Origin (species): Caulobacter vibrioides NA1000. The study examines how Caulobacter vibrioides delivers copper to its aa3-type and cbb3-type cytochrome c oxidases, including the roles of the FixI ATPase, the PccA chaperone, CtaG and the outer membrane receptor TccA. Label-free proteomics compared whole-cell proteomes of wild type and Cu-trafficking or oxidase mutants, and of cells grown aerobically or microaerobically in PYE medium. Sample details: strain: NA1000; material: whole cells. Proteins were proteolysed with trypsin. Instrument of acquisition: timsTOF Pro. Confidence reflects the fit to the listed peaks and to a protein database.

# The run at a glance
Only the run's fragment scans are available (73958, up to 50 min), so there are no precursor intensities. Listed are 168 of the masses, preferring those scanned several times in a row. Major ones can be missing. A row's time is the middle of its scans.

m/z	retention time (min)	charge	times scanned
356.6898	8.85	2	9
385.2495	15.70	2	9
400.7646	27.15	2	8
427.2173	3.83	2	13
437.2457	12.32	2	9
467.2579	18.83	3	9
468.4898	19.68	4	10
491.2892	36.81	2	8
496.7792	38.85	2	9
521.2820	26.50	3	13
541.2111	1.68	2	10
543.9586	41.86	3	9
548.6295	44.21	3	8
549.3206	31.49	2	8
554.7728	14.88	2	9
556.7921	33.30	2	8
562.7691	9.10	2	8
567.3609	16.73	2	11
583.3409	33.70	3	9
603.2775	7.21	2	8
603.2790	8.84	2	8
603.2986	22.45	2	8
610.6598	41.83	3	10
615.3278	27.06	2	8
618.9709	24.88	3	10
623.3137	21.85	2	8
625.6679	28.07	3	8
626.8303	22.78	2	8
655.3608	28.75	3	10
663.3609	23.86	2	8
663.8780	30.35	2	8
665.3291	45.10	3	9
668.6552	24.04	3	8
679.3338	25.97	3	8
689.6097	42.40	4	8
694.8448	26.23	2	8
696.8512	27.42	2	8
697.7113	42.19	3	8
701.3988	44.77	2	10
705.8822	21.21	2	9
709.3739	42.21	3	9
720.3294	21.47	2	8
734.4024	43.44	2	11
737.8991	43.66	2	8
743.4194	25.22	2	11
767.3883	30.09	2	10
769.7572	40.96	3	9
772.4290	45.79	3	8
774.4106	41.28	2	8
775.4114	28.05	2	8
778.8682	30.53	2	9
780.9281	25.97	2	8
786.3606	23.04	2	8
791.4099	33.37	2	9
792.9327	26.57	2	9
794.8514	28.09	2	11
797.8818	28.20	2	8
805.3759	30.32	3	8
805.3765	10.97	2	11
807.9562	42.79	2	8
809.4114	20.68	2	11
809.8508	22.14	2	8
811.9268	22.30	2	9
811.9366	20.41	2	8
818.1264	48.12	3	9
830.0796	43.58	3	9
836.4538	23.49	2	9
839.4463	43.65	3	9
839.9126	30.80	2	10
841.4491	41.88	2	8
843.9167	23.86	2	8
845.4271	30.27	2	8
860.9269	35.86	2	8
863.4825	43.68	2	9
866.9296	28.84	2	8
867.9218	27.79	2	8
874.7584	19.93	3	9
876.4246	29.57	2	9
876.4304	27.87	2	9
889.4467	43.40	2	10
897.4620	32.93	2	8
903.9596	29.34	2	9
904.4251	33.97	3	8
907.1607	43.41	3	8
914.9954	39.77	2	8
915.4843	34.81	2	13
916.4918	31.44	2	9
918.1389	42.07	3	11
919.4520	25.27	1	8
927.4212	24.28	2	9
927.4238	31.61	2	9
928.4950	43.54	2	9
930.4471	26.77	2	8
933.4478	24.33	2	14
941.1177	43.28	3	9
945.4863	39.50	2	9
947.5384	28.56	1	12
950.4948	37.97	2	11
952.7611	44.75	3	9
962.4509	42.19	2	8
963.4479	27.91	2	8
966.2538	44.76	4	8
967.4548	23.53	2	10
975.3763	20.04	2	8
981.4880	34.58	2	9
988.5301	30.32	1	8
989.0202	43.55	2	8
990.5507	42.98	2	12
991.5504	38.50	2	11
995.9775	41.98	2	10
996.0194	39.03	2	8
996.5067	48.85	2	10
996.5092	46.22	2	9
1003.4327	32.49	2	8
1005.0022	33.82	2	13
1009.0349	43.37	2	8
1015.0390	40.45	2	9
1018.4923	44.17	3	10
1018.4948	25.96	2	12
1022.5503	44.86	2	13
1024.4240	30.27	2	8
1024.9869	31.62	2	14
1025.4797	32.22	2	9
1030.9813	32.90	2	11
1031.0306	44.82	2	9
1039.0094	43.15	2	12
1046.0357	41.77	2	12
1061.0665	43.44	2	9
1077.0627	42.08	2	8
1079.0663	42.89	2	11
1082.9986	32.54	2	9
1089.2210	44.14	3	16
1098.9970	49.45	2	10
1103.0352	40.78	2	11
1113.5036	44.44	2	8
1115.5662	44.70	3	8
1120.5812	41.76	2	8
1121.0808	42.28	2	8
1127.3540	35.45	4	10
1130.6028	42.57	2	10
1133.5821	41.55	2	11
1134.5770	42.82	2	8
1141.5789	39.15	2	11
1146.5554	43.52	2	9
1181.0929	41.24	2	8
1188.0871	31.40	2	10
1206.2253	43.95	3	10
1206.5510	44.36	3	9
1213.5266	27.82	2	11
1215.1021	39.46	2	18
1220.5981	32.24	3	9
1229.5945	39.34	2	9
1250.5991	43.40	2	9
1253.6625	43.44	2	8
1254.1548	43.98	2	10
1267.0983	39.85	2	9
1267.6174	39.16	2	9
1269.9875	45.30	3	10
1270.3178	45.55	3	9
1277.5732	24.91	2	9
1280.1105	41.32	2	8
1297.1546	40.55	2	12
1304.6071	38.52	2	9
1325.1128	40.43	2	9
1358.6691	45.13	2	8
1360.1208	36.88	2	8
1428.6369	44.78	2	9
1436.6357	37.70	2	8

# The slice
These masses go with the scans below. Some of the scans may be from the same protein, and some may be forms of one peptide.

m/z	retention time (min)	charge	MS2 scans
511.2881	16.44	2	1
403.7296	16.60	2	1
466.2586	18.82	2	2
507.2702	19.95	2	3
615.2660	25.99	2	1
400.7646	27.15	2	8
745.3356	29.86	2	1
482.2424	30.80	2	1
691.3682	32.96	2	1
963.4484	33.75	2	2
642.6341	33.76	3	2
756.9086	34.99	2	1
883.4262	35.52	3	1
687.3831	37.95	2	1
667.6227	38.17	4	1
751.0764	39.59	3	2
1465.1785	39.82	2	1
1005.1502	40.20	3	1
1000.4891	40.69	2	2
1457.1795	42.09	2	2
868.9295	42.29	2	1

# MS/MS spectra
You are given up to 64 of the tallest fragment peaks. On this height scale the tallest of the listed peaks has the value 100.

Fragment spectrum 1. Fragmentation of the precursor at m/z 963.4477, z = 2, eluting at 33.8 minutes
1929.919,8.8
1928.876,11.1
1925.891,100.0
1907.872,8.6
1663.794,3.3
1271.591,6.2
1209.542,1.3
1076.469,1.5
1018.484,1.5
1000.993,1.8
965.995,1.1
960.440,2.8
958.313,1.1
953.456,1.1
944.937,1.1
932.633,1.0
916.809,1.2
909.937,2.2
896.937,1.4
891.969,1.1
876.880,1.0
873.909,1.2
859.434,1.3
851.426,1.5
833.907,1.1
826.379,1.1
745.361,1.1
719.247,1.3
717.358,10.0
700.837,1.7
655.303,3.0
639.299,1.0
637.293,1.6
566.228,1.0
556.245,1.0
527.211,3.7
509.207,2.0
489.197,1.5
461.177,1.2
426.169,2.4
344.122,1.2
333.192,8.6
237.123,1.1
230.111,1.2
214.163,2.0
Annotated peaks: parent at 1925.891, y6 at 717.358, y2 at 333.192, y12 at 1271.591, b4 at 527.211, y15 at 1663.794, b5 at 655.303, y9 at 960.440, b3 at 426.169, b4-H2O at 509.207, b5-H2O at 637.293, b7 at 851.426, b11 at 1209.542
Best candidate: FDYTKPVDGADPATDWK - near certain

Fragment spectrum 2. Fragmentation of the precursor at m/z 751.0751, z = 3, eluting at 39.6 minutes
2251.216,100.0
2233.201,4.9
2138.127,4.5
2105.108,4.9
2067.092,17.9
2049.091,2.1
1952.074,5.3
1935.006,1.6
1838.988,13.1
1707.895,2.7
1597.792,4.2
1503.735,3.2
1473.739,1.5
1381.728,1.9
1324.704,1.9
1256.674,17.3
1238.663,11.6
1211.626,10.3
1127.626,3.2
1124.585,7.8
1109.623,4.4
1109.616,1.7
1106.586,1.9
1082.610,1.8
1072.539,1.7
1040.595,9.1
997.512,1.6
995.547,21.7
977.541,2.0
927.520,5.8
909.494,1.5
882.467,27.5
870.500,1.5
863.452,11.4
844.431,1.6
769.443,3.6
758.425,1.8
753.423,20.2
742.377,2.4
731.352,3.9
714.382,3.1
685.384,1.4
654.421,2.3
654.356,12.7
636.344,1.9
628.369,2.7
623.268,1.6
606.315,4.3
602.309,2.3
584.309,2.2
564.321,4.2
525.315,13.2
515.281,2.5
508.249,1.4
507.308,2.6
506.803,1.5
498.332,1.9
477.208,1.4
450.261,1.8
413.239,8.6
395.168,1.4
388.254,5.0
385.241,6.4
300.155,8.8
Annotated peaks: parent at 2251.216, y8 at 882.467, y9 at 995.547, y7 at 753.423, y19 at 2067.092, b12 at 1256.674, y5 at 525.315, y17 at 1838.988, y6 at 654.356, b12-H2O at 1238.663, y16^2+ at 863.452, y11 at 1211.626, b10 at 1040.595, b3 at 300.155, b4 at 413.239, y10 at 1124.585, a4 at 385.241, b9 at 927.520, y18 at 1952.074, y4 at 388.254, b20 at 2105.108, y20 at 2138.127, b11-H2O at 1109.623, y11^2+ at 606.315, y15 at 1597.792, b11^2+ at 564.321, b7 at 769.443, b11 at 1127.626, y16-H2O at 1707.895, b6 at 654.421, y19-H2O at 2049.091, y9-H2O at 977.541, y12 at 1324.704, y6-H2O at 636.344, y10-H2O at 1106.586, y13 at 1381.728, b18 at 1935.006, b9-H2O at 909.494, b8 at 870.500, b13^2+ at 685.384, int(EHAG) at 395.168
Best candidate: LADILKDTGLSEIEVEHAGLK - toss-up; or IADILKDTGLSEIEVEHAGLK - toss-up

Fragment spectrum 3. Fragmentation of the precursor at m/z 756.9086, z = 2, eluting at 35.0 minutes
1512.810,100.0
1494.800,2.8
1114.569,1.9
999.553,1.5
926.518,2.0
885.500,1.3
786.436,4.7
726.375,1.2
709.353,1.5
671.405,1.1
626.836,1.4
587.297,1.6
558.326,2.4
Annotated peaks: y8 at 786.436, y6 at 558.326, y11 at 1114.569, y10 at 999.553, b8-NH3 at 709.353, y13-H2O^2+ at 626.836, y9 at 885.500, b8 at 726.375, y7 at 671.405
Best candidate: AGIGVDNVDIPAATAK at M+1 - very likely

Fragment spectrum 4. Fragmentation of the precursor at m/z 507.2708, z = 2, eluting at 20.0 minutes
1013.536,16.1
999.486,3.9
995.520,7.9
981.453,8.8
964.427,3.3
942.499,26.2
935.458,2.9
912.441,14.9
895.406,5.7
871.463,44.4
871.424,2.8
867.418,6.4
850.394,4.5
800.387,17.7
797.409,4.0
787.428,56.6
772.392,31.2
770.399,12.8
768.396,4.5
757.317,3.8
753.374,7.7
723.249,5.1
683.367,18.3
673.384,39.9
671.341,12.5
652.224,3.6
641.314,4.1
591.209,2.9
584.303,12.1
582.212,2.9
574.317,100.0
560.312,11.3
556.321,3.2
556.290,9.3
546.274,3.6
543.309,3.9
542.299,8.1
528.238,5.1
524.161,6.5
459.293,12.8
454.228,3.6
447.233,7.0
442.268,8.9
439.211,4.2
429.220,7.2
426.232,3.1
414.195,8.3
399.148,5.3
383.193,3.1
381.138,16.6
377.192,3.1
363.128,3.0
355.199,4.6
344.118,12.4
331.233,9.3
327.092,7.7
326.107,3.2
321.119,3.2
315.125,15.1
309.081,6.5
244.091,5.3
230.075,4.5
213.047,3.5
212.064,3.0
Annotated peaks: y8 at 871.463, y7 at 772.392, y9 at 942.499, parent at 1013.536, y6 at 671.341, y5 at 560.312, y5-H2O at 542.299, y4-H2O at 429.220, y4 at 447.233, b5 at 454.228, a5 at 426.232, int(AVTE[Dehydrated]) at 383.193
Best candidate: AAVTE[Dehydrated]INTGR - toss-up; or AAVTEINT[Dehydrated]GR - long shot; or AAVT[Dehydrated]EINTGR - long shot

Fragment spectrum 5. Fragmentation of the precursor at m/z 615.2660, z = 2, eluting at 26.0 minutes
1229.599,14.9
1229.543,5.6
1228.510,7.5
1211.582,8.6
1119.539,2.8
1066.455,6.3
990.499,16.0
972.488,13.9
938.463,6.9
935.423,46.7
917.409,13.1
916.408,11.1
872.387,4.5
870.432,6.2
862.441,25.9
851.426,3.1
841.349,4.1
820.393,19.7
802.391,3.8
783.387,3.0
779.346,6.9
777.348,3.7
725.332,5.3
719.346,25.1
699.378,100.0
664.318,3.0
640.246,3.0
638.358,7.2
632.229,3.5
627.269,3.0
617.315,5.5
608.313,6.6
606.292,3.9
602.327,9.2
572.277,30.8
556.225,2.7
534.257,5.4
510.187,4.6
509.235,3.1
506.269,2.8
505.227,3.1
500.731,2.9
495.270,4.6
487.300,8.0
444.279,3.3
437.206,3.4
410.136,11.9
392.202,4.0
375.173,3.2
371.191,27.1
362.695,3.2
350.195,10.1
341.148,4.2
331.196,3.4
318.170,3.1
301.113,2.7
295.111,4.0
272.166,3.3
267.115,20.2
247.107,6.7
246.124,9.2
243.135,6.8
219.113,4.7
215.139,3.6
Annotated peaks: y8 at 935.423, y5 at 572.277, y6 at 719.346, a2 at 267.115, y7 at 820.393, y8-H2O at 917.409, b3 at 410.136, y9 at 1066.455, b2 at 295.111, b5-H2O at 640.246, int(GEN) at 301.113
Best candidate: YMDTFGENPR - near certain

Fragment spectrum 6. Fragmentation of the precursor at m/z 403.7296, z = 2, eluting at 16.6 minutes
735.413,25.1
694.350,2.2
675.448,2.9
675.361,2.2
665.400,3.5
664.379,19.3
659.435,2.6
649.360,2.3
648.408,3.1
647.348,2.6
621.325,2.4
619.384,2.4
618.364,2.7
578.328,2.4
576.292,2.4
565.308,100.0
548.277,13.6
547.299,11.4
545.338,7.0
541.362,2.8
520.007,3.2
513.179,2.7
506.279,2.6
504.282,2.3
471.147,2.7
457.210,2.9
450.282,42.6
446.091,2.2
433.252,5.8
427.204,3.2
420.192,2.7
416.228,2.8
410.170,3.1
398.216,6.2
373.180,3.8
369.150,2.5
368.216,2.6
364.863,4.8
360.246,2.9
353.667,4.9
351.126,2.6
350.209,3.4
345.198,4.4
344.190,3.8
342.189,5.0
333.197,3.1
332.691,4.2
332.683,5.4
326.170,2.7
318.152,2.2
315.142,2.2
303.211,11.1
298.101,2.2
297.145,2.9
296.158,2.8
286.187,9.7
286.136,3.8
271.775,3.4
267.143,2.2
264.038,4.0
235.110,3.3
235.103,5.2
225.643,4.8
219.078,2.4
Annotated peaks: y4 at 565.308, y3 at 450.282, y6 at 735.413, y5 at 664.379, y4-NH3 at 548.277, y4-H2O at 547.299, y2 at 303.211, y2-NH3 at 286.187, y3-NH3 at 433.252, y5^2+ at 332.691, y5-NH3 at 647.348
Best candidate: AAVDFKR - near certain

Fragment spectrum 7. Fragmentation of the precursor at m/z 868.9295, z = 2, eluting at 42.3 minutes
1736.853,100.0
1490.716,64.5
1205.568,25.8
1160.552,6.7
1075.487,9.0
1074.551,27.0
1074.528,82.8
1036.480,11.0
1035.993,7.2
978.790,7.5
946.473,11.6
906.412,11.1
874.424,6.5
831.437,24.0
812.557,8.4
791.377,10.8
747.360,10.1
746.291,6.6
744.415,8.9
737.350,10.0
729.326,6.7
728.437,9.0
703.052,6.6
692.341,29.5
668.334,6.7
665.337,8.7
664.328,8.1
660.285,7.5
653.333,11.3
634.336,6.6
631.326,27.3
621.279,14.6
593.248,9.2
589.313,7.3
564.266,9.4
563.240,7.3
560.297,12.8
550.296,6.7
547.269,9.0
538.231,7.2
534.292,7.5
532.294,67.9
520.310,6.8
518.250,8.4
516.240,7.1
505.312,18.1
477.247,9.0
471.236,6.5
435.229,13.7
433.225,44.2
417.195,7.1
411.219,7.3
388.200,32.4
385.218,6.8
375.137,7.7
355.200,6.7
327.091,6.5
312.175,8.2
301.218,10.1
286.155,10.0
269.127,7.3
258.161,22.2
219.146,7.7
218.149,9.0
Annotated peaks: parent at 1736.853, y10 at 1074.528, b4 at 532.294, y13 at 1490.716, b3 at 433.225, y5 at 631.326, y11 at 1205.568, y7 at 831.437, int(VW-CO) at 258.161, y4 at 560.297, y8 at 946.473, b8 at 906.412, b7 at 791.377, int(VW) at 286.155, y13-NH3^2+ at 737.350, y6 at 744.415, y2 at 312.175, a2 at 219.146, int(WVM) at 417.195
Best candidate: FVWVMGADSLATFHR - near certain

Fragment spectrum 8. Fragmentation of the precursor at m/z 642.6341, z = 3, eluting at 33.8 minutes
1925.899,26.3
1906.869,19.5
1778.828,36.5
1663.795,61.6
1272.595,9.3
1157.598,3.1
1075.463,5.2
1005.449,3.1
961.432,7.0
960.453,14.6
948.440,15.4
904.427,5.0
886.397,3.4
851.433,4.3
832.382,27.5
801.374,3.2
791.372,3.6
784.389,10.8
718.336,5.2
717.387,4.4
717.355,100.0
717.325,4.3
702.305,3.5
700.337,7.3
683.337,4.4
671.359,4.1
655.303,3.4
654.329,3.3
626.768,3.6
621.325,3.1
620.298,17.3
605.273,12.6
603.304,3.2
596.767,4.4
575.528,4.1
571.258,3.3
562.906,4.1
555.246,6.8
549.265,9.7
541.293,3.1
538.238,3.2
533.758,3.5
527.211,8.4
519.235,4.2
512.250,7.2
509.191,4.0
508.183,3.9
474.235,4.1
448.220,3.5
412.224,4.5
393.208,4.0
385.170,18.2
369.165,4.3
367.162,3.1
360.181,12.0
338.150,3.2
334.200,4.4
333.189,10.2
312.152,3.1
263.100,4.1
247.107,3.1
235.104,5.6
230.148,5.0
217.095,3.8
Same neutral mass as scan 1, in a different charge state and at about the same time. The peaks in common include scan 1's b4, b5, b7, y2, y6, y9 and y15.
Annotated peaks: y6 at 717.355, y15 at 1663.795, y16 at 1778.828, y7 at 832.382, int(DPAT) at 385.170, y5 at 620.298, b8-H2O at 948.440, y9 at 960.453, b11^2+ at 605.273, y2 at 333.189, y4 at 549.265, b4 at 527.211, y13^2+ at 700.337, b9^2+ at 512.250, a2 at 235.104, y10 at 1075.463, int(TK) at 230.148, b11-NH3^2+ at 596.767, b7 at 851.433, b2 at 263.100, y3 at 448.220, b5 at 655.303, y8-NH3 at 886.397, y10^2+ at 538.238, b9-H2O at 1005.449, int(PVD) at 312.152
Best candidate: FDYTKPVDGADPATDWK - near certain

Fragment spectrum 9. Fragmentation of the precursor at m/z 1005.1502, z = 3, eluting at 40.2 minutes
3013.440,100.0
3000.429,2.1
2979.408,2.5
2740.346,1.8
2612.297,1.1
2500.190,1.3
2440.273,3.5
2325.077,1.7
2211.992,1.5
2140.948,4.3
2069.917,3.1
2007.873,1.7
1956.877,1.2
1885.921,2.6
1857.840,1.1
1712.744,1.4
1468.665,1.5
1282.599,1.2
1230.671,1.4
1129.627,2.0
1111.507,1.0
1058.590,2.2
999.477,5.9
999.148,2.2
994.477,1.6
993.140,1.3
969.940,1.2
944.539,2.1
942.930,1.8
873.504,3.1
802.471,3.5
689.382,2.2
Annotated peaks: parent at 3013.440, parent-NH3^3+ at 999.477, b19 at 2140.948, y8 at 802.471, b18 at 2069.917, y9 at 873.504, y19 at 1885.921, y7 at 689.382, y11 at 1058.590, parent-H2O^3+ at 999.148, y10 at 944.539, y12 at 1129.627, b16^2+ at 942.930, b21 at 2325.077, b12 at 1468.665, b20 at 2211.992, b14 at 1712.744, y13 at 1230.671, b17-NH3^2+ at 969.940, b11 at 1282.599, y25 at 2612.297, b9-NH3 at 1111.507
Best candidate: QC[Carbamidomethyl]LLNDNRNPGWDEATANAALTEALGAK - very likely

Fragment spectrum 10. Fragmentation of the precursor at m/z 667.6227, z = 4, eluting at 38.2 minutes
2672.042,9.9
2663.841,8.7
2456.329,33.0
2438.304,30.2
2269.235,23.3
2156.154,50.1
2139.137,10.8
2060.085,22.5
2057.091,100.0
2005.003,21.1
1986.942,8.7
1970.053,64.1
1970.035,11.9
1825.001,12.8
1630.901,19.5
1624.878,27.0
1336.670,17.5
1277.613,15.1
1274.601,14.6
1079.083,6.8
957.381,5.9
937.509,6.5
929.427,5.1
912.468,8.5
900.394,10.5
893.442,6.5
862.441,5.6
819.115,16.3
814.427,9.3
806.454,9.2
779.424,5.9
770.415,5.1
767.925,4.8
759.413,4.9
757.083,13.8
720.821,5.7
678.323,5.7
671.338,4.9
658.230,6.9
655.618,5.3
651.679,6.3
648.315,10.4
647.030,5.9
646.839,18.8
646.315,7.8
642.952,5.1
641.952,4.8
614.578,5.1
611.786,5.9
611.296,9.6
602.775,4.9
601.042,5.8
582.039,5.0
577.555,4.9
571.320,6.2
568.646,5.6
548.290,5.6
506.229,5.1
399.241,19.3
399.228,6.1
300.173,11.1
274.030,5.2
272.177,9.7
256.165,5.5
Annotated peaks: y18 at 2057.091, y17 at 1970.053, y19 at 2156.154, y21-NH3 at 2438.304, y20 at 2269.235, y14 at 1630.901, b3 at 399.241, y11^2+ at 646.839, y21^3+ at 819.115, y20^3+ at 757.083, int(IW) at 300.173, y19-NH3 at 2139.137, int(IW-CO) at 272.177, y5 at 571.320
Best candidate: VIWLVSPQNPLKPTHETRPVAER - very likely

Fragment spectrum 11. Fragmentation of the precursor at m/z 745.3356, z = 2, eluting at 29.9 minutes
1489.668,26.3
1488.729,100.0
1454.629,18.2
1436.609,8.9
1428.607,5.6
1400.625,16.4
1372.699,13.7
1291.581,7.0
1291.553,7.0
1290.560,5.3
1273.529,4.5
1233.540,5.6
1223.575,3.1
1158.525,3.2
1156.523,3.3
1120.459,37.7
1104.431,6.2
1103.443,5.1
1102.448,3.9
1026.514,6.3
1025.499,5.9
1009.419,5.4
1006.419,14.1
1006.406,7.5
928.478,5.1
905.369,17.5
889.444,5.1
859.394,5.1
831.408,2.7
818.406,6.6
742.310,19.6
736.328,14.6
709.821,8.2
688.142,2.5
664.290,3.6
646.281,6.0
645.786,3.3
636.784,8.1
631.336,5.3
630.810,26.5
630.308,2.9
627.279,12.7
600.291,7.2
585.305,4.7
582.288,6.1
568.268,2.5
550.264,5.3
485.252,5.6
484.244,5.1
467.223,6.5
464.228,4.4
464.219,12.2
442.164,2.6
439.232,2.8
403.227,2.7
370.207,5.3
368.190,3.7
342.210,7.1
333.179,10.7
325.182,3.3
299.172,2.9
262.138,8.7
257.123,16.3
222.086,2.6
Annotated peaks: y9 at 1120.459, parent at 1489.668, y6 at 742.310, y7 at 905.369, y12-H2O at 1400.625, b3 at 257.123, parent-H2O^2+ at 736.328, y8 at 1006.419, y5 at 627.279, y4 at 464.219, y3 at 333.179, y2 at 262.138, y12^2+ at 709.821, y11-H2O^2+ at 636.784, y11 isotope at 1291.553, b5-NH3 at 467.223, y10 at 1233.540, b9-NH3 at 1009.419, b4 at 370.207, y11 at 1290.560, b5 at 484.244, y9-NH3 at 1103.443, b6 at 585.305, y11-NH3 at 1273.529, y9-H2O at 1102.448, y11^2+ at 645.786, int(QGL) at 299.172, b6-NH3 at 568.268
Best candidate: AQGLNTYDYMADK - near certain

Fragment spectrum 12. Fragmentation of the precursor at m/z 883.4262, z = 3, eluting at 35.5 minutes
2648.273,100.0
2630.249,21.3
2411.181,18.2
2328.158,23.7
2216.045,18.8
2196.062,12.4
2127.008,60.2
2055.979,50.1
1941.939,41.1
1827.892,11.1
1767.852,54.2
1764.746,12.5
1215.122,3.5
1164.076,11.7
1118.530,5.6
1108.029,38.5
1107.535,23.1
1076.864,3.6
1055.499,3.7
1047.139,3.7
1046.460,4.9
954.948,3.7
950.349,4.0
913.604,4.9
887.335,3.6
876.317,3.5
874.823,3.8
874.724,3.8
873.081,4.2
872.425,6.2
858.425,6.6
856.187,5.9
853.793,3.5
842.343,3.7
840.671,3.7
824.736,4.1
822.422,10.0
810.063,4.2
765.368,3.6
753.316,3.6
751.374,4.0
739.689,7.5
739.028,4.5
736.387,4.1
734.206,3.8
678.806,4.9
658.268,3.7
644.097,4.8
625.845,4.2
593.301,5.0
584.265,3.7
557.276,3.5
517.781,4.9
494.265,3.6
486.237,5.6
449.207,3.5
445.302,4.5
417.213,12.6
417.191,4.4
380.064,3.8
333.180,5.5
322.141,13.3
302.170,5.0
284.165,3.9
Annotated peaks: parent at 2648.273, y20 at 2127.008, y19 at 2055.979, y18 at 1941.939, y21^2+ isotope at 1108.029, y21^2+ at 1107.535, y23-NH3 at 2411.181, b3 at 322.141, b4-H2O at 417.213, y21-H2O at 2196.062, y22^2+ at 1164.076, y16 at 1827.892, y7 at 822.422, int(TLS) at 302.170, b6 at 593.301, y9^2+ at 517.781, y23^3+ at 810.063, y20-NH3^2+ at 1055.499
Best candidate: GYTLSANGGLDESHPDIVHDLANPR - very likely

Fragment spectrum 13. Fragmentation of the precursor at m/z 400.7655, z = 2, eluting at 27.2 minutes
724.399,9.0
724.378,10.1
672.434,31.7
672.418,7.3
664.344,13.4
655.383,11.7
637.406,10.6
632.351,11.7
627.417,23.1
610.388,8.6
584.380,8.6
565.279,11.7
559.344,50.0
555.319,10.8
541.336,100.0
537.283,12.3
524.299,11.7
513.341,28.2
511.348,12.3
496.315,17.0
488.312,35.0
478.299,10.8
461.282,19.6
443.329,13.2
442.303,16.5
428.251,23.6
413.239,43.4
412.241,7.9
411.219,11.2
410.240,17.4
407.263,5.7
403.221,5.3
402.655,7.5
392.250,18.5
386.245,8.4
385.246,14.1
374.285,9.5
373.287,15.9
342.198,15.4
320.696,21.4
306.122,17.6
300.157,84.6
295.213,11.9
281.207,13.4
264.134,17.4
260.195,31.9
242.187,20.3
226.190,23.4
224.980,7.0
Annotated peaks: b5 at 541.336, int(LAD) at 300.157, y5 at 559.344, int(LADI) at 413.239, y4 at 488.312, y2 at 260.195, y6 at 672.434, a5 at 513.341, b4 at 428.251, b2 at 242.187, parent-NH3^2+ at 392.250, b4-H2O at 410.240, y3 at 373.287, b3-H2O at 295.213, b5-NH3 at 524.299, b4-NH3 at 411.219
Best candidate: KLADILK - toss-up; or KIADILK - toss-up

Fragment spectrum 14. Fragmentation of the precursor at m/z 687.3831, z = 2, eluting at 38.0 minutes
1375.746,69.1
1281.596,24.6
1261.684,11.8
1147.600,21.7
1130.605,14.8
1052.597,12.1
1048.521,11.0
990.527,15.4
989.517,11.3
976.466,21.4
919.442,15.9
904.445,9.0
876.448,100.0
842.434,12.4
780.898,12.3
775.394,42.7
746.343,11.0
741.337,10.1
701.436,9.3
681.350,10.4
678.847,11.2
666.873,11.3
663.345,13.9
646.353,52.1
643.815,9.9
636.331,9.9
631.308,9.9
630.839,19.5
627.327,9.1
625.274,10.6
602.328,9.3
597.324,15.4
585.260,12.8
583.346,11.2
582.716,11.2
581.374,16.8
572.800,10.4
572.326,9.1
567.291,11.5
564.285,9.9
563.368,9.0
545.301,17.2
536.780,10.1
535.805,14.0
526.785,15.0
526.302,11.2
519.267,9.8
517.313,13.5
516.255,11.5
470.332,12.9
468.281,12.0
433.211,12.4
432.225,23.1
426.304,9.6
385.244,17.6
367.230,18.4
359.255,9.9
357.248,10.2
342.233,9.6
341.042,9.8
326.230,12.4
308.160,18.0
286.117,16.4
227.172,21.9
Annotated peaks: y8 at 876.448, y6 at 646.353, y7 at 775.394, y4 at 432.225, b2 at 227.172, y11 at 1147.600, y12^2+ at 630.839, b4-H2O at 367.230, b4 at 385.244, y5 at 545.301, b6-H2O at 581.374, y9 at 989.517, a4 at 357.248, y10-H2O^2+ at 536.780
Best candidate: ILGTLTETLEAGR - near certain

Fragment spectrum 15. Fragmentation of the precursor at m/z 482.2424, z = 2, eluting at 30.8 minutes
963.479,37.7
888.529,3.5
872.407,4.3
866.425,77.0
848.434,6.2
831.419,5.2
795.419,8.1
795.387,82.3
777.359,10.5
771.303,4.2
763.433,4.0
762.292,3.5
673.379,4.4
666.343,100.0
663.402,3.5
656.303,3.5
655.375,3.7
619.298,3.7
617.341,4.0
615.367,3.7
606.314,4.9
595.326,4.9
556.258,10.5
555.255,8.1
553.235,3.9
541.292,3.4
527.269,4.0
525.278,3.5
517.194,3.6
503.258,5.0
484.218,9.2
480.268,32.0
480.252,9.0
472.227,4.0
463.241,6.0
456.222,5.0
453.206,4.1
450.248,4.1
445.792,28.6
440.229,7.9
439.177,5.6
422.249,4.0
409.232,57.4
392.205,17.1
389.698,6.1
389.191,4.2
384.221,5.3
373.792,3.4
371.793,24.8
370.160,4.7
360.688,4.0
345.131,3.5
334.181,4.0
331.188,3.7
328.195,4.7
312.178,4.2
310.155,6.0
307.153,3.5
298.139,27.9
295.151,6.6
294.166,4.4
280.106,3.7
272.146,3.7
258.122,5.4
Annotated peaks: y5 at 666.343, y6 at 795.387, y7 at 866.425, y3 at 409.232, parent at 963.479, y4 at 480.268, b3 at 298.139, y3-NH3 at 392.205, b4 at 484.218, b5 at 555.255, y2-NH3 at 295.151, y4-NH3 at 463.241, int(WA) at 258.122, a4 at 456.222, y2-H2O at 294.166, y2 at 312.178, y6-H2O^2+ at 389.191
Best candidate: PAEWAPHR - near certain

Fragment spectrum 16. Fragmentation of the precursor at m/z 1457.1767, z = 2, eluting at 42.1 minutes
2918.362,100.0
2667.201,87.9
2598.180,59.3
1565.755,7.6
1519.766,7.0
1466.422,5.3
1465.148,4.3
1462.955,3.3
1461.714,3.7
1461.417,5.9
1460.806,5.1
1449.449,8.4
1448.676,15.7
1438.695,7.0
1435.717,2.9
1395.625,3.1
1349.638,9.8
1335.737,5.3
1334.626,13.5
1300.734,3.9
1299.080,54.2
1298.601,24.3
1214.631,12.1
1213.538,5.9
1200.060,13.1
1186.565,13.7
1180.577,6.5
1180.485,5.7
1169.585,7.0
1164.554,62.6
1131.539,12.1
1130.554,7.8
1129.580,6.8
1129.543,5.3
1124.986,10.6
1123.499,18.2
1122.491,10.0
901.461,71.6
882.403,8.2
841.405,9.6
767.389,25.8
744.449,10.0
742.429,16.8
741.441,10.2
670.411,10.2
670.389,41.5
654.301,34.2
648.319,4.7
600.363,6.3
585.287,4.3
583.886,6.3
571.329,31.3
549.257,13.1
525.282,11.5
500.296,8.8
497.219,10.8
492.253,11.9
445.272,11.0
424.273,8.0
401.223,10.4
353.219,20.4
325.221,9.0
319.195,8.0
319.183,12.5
Annotated peaks: y26 at 2667.201, b9 at 901.461, y11 at 1164.554, b7 at 670.389, y6 at 654.301, b6 at 571.329, y7 at 767.389, y25^2+ at 1298.601, int(PGVV) at 353.219, parent-NH3^2+ at 1448.676, b12 at 1186.565, b8 at 741.441, y21^2+ at 1122.491, b13 at 1349.638, y8 at 882.403, y3 at 319.195, b15 at 1519.766, b11 at 1129.543
Best candidate: FVAPGVVAC[Carbamidomethyl]PMGYGLDDPNADIYGDTAK - near certain

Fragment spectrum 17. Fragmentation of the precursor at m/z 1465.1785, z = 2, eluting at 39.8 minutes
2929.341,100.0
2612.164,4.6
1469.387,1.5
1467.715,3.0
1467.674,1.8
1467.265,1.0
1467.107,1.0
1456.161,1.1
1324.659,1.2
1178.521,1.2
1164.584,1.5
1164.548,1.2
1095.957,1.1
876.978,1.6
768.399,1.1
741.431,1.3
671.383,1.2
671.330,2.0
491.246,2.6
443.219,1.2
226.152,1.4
Annotated peaks: parent at 2929.341, y25 at 2612.164, y5 at 491.246, b8 at 741.431, y11 at 1164.548, parent-H2O^2+ at 1456.161
Best candidate: FVAPGVVAC[Carbamidomethyl]PM[Oxidation]GYGLDDPNADIYGDTAK - toss-up

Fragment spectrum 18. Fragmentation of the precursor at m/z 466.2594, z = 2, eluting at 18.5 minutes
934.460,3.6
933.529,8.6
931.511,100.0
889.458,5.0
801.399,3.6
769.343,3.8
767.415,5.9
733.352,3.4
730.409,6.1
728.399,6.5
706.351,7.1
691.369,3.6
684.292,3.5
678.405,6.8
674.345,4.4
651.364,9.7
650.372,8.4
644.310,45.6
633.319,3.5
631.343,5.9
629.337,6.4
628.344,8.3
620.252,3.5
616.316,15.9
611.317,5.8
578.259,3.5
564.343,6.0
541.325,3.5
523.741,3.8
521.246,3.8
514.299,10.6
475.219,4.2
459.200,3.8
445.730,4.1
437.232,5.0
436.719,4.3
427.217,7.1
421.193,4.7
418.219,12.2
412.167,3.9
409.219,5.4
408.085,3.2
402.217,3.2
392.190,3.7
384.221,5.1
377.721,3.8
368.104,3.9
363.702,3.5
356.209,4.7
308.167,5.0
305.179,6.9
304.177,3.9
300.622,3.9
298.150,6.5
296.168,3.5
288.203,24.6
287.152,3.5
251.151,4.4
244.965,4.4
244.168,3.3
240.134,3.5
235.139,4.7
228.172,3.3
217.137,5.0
Annotated peaks: parent at 931.511, b5 at 644.310, y2 at 288.203, a5 at 616.316, b3 at 418.219, y4 at 514.299, y5 at 628.344, y6-NH3 at 767.415, y5-NH3 at 611.317, b2 at 304.177, b2-NH3 at 287.152
Best candidate: FRNPEIR - likely

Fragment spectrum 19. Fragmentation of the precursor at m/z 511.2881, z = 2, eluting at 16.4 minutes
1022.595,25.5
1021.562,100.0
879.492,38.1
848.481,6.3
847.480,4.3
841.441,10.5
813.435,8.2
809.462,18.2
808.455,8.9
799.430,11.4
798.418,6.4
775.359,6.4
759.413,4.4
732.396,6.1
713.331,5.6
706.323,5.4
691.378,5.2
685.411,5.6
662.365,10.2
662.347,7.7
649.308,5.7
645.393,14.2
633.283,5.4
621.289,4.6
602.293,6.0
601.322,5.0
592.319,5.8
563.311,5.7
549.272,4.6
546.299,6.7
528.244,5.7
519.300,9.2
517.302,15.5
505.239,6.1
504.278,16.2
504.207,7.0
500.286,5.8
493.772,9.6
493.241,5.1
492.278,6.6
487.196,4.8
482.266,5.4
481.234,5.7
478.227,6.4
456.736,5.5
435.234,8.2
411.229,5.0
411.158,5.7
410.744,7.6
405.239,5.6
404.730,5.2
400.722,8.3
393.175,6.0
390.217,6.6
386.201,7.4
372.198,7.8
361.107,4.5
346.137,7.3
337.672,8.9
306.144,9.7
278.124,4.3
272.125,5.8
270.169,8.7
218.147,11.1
Annotated peaks: parent at 1021.562, y8 at 879.492, y5 at 517.302, y6 at 645.393, y2 at 218.147, y7 at 808.455, b6-H2O at 602.293, y7^2+ at 404.730
Best candidate: AAAYKDIAAK - near certain

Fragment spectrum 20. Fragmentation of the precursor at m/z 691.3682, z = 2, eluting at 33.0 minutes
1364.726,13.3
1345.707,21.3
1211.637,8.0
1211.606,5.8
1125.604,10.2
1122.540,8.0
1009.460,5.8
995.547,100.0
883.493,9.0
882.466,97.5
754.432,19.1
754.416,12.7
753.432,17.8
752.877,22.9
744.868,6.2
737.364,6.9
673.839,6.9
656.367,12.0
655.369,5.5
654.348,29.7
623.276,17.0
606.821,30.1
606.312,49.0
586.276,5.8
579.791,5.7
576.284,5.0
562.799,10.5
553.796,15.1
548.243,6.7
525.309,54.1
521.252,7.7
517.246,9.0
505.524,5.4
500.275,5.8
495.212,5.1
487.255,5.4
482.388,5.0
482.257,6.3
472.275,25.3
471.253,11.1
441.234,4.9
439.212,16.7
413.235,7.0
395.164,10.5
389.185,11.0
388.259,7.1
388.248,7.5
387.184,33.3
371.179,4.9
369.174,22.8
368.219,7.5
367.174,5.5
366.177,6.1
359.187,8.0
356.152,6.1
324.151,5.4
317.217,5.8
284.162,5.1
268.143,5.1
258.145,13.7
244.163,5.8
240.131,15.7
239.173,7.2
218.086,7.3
Annotated peaks: y9 at 995.547, y8 at 882.466, y5 at 525.309, y11^2+ at 606.312, b4 at 387.184, y6 at 654.348, a5 at 472.275, b4-H2O at 369.174, y7 at 753.432, b3-H2O at 240.131, y10-H2O^2+ at 553.796, b3 at 258.145, int(EHAG) at 395.164, y10^2+ at 562.799, b11 at 1122.540, y11 at 1211.637, y4 at 388.259, b5-H2O at 482.257, int(VEH) at 366.177, y3 at 317.217, b5 at 500.275
Best candidate: GLSEIEVEHAGLK - near certain

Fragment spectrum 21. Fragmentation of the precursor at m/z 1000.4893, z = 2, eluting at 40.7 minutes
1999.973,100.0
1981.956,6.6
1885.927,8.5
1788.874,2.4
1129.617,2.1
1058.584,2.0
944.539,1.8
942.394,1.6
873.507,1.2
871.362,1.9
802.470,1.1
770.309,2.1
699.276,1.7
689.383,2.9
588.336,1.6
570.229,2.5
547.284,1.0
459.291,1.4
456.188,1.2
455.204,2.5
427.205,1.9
Compared with scan 9, the neutral mass is about 1013.46 Da lighter. Shared peaks include that scan's y7, y8, y9, y10, y11, y12 and y19. Shifted by that mass: that scan's b12 to 455.204 (b4 here), b14 to 699.276 (b6 here).
Annotated peaks: parent at 1999.973, y19 at 1885.927, y7 at 689.383, b4 at 455.204, b5 at 570.229, y18 at 1788.874, y12 at 1129.617, b7 at 770.309, y11 at 1058.584, a4 at 427.205, b8 at 871.362, y10 at 944.539, b6 at 699.276, y6 at 588.336, b9 at 942.394, y5 at 459.291, int(PGWD) at 456.188, y9 at 873.507, y8 at 802.470
Best candidate: NPGWDEATANAALTEALGAK - near certain

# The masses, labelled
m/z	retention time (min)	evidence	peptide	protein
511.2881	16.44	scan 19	AAAYKDIAAK	DUF1318 domain-containing protein (A0A0H3CDZ2)
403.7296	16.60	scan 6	AAVDFKR	O-antigen polymerase (A0A0H3C5B6)
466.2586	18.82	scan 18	FRNPEIR (uncertain)	D-mannonate oxidoreductase (A0A0H3C9R1), if the peptide is right
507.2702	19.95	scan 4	AAVTE[Dehydrated]INTGR (site uncertain)	DUF1318 domain-containing protein (A0A0H3CDZ2)
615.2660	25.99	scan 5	YMDTFGENPR	Chitooligosaccharide deacetylase (A0A0H3C7H9)
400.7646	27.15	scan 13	KLADILK (I or L uncertain)	Biotin carboxyl carrier protein of acetyl-CoA carboxylase (A0A0H3C9I8)
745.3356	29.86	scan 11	AQGLNTYDYMADK	Chitooligosaccharide deacetylase (A0A0H3C7H9)
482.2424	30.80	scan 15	PAEWAPHR	Porphyromonas-type peptidyl-arginine deiminase (A0A0H3C5E1)
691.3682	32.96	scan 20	GLSEIEVEHAGLK	Biotin carboxyl carrier protein of acetyl-CoA carboxylase (A0A0H3C9I8)
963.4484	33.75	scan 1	FDYTKPVDGADPATDWK	Chitooligosaccharide deacetylase (A0A0H3C7H9)
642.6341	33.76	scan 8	FDYTKPVDGADPATDWK	Chitooligosaccharide deacetylase (A0A0H3C7H9)
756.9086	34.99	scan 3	AGIGVDNVDIPAATAK at M+1	D-3-phosphoglycerate dehydrogenase (A0A0H3CCT7)
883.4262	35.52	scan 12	GYTLSANGGLDESHPDIVHDLANPR	D-mannonate oxidoreductase (A0A0H3C9R1)
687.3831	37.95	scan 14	ILGTLTETLEAGR	D-mannonate oxidoreductase (A0A0H3C9R1)
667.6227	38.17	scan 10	VIWLVSPQNPLKPTHETRPVAER	nadD
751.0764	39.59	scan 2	LADILKDTGLSEIEVEHAGLK (I or L uncertain)	Biotin carboxyl carrier protein of acetyl-CoA carboxylase (A0A0H3C9I8)
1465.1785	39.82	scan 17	FVAPGVVAC[Carbamidomethyl]PM[Oxidation]GYGLDDPNADIYGDTAK (uncertain)	Porphyromonas-type peptidyl-arginine deiminase (A0A0H3C5E1), if the peptide is right
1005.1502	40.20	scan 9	QC[Carbamidomethyl]LLNDNRNPGWDEATANAALTEALGAK	Porphyromonas-type peptidyl-arginine deiminase (A0A0H3C5E1)
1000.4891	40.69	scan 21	NPGWDEATANAALTEALGAK	Porphyromonas-type peptidyl-arginine deiminase (A0A0H3C5E1)
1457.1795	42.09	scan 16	FVAPGVVAC[Carbamidomethyl]PMGYGLDDPNADIYGDTAK	Porphyromonas-type peptidyl-arginine deiminase (A0A0H3C5E1)
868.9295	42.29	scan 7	FVWVMGADSLATFHR	nadD

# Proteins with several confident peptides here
- Scans 1, 5, 8 and 11: 3 peptides of Chitooligosaccharide deacetylase (CCNA_01180, A0A0H3C7H9). These scans cover residues 400-416, 459-468 and 564-576 of its 725 residues.
- Scans 2, 13 and 20: 3 peptides of Biotin carboxyl carrier protein of acetyl-CoA carboxylase (CCNA_01960, A0A0H3C9I8). These scans cover residues 23-44 of its 170 residues.
- Scans 4 and 19: 2 peptides of DUF1318 domain-containing protein (CCNA_03667, A0A0H3CDZ2). These scans cover residues 63-82 of its 118 residues.
- Scans 7 and 10: 2 peptides of Probable nicotinate-nucleotide adenylyltransferase (nadD, A0A0H3CBV3). These scans cover residues 61-83 and 126-140 of its 216 residues.
- Scans 9, 15, 16 and 21: 4 peptides of Porphyromonas-type peptidyl-arginine deiminase (CCNA_00211, A0A0H3C5E1). These scans cover residues 6-13, 159-186 and 210-237 of its 335 residues. Scan 17 may belong here too.
- Scans 12 and 14: 2 peptides of D-mannonate oxidoreductase (CCNA_01554, A0A0H3C9R1). These scans cover residues 139-163 and 389-401 of its 482 residues. Scan 18 may belong here too.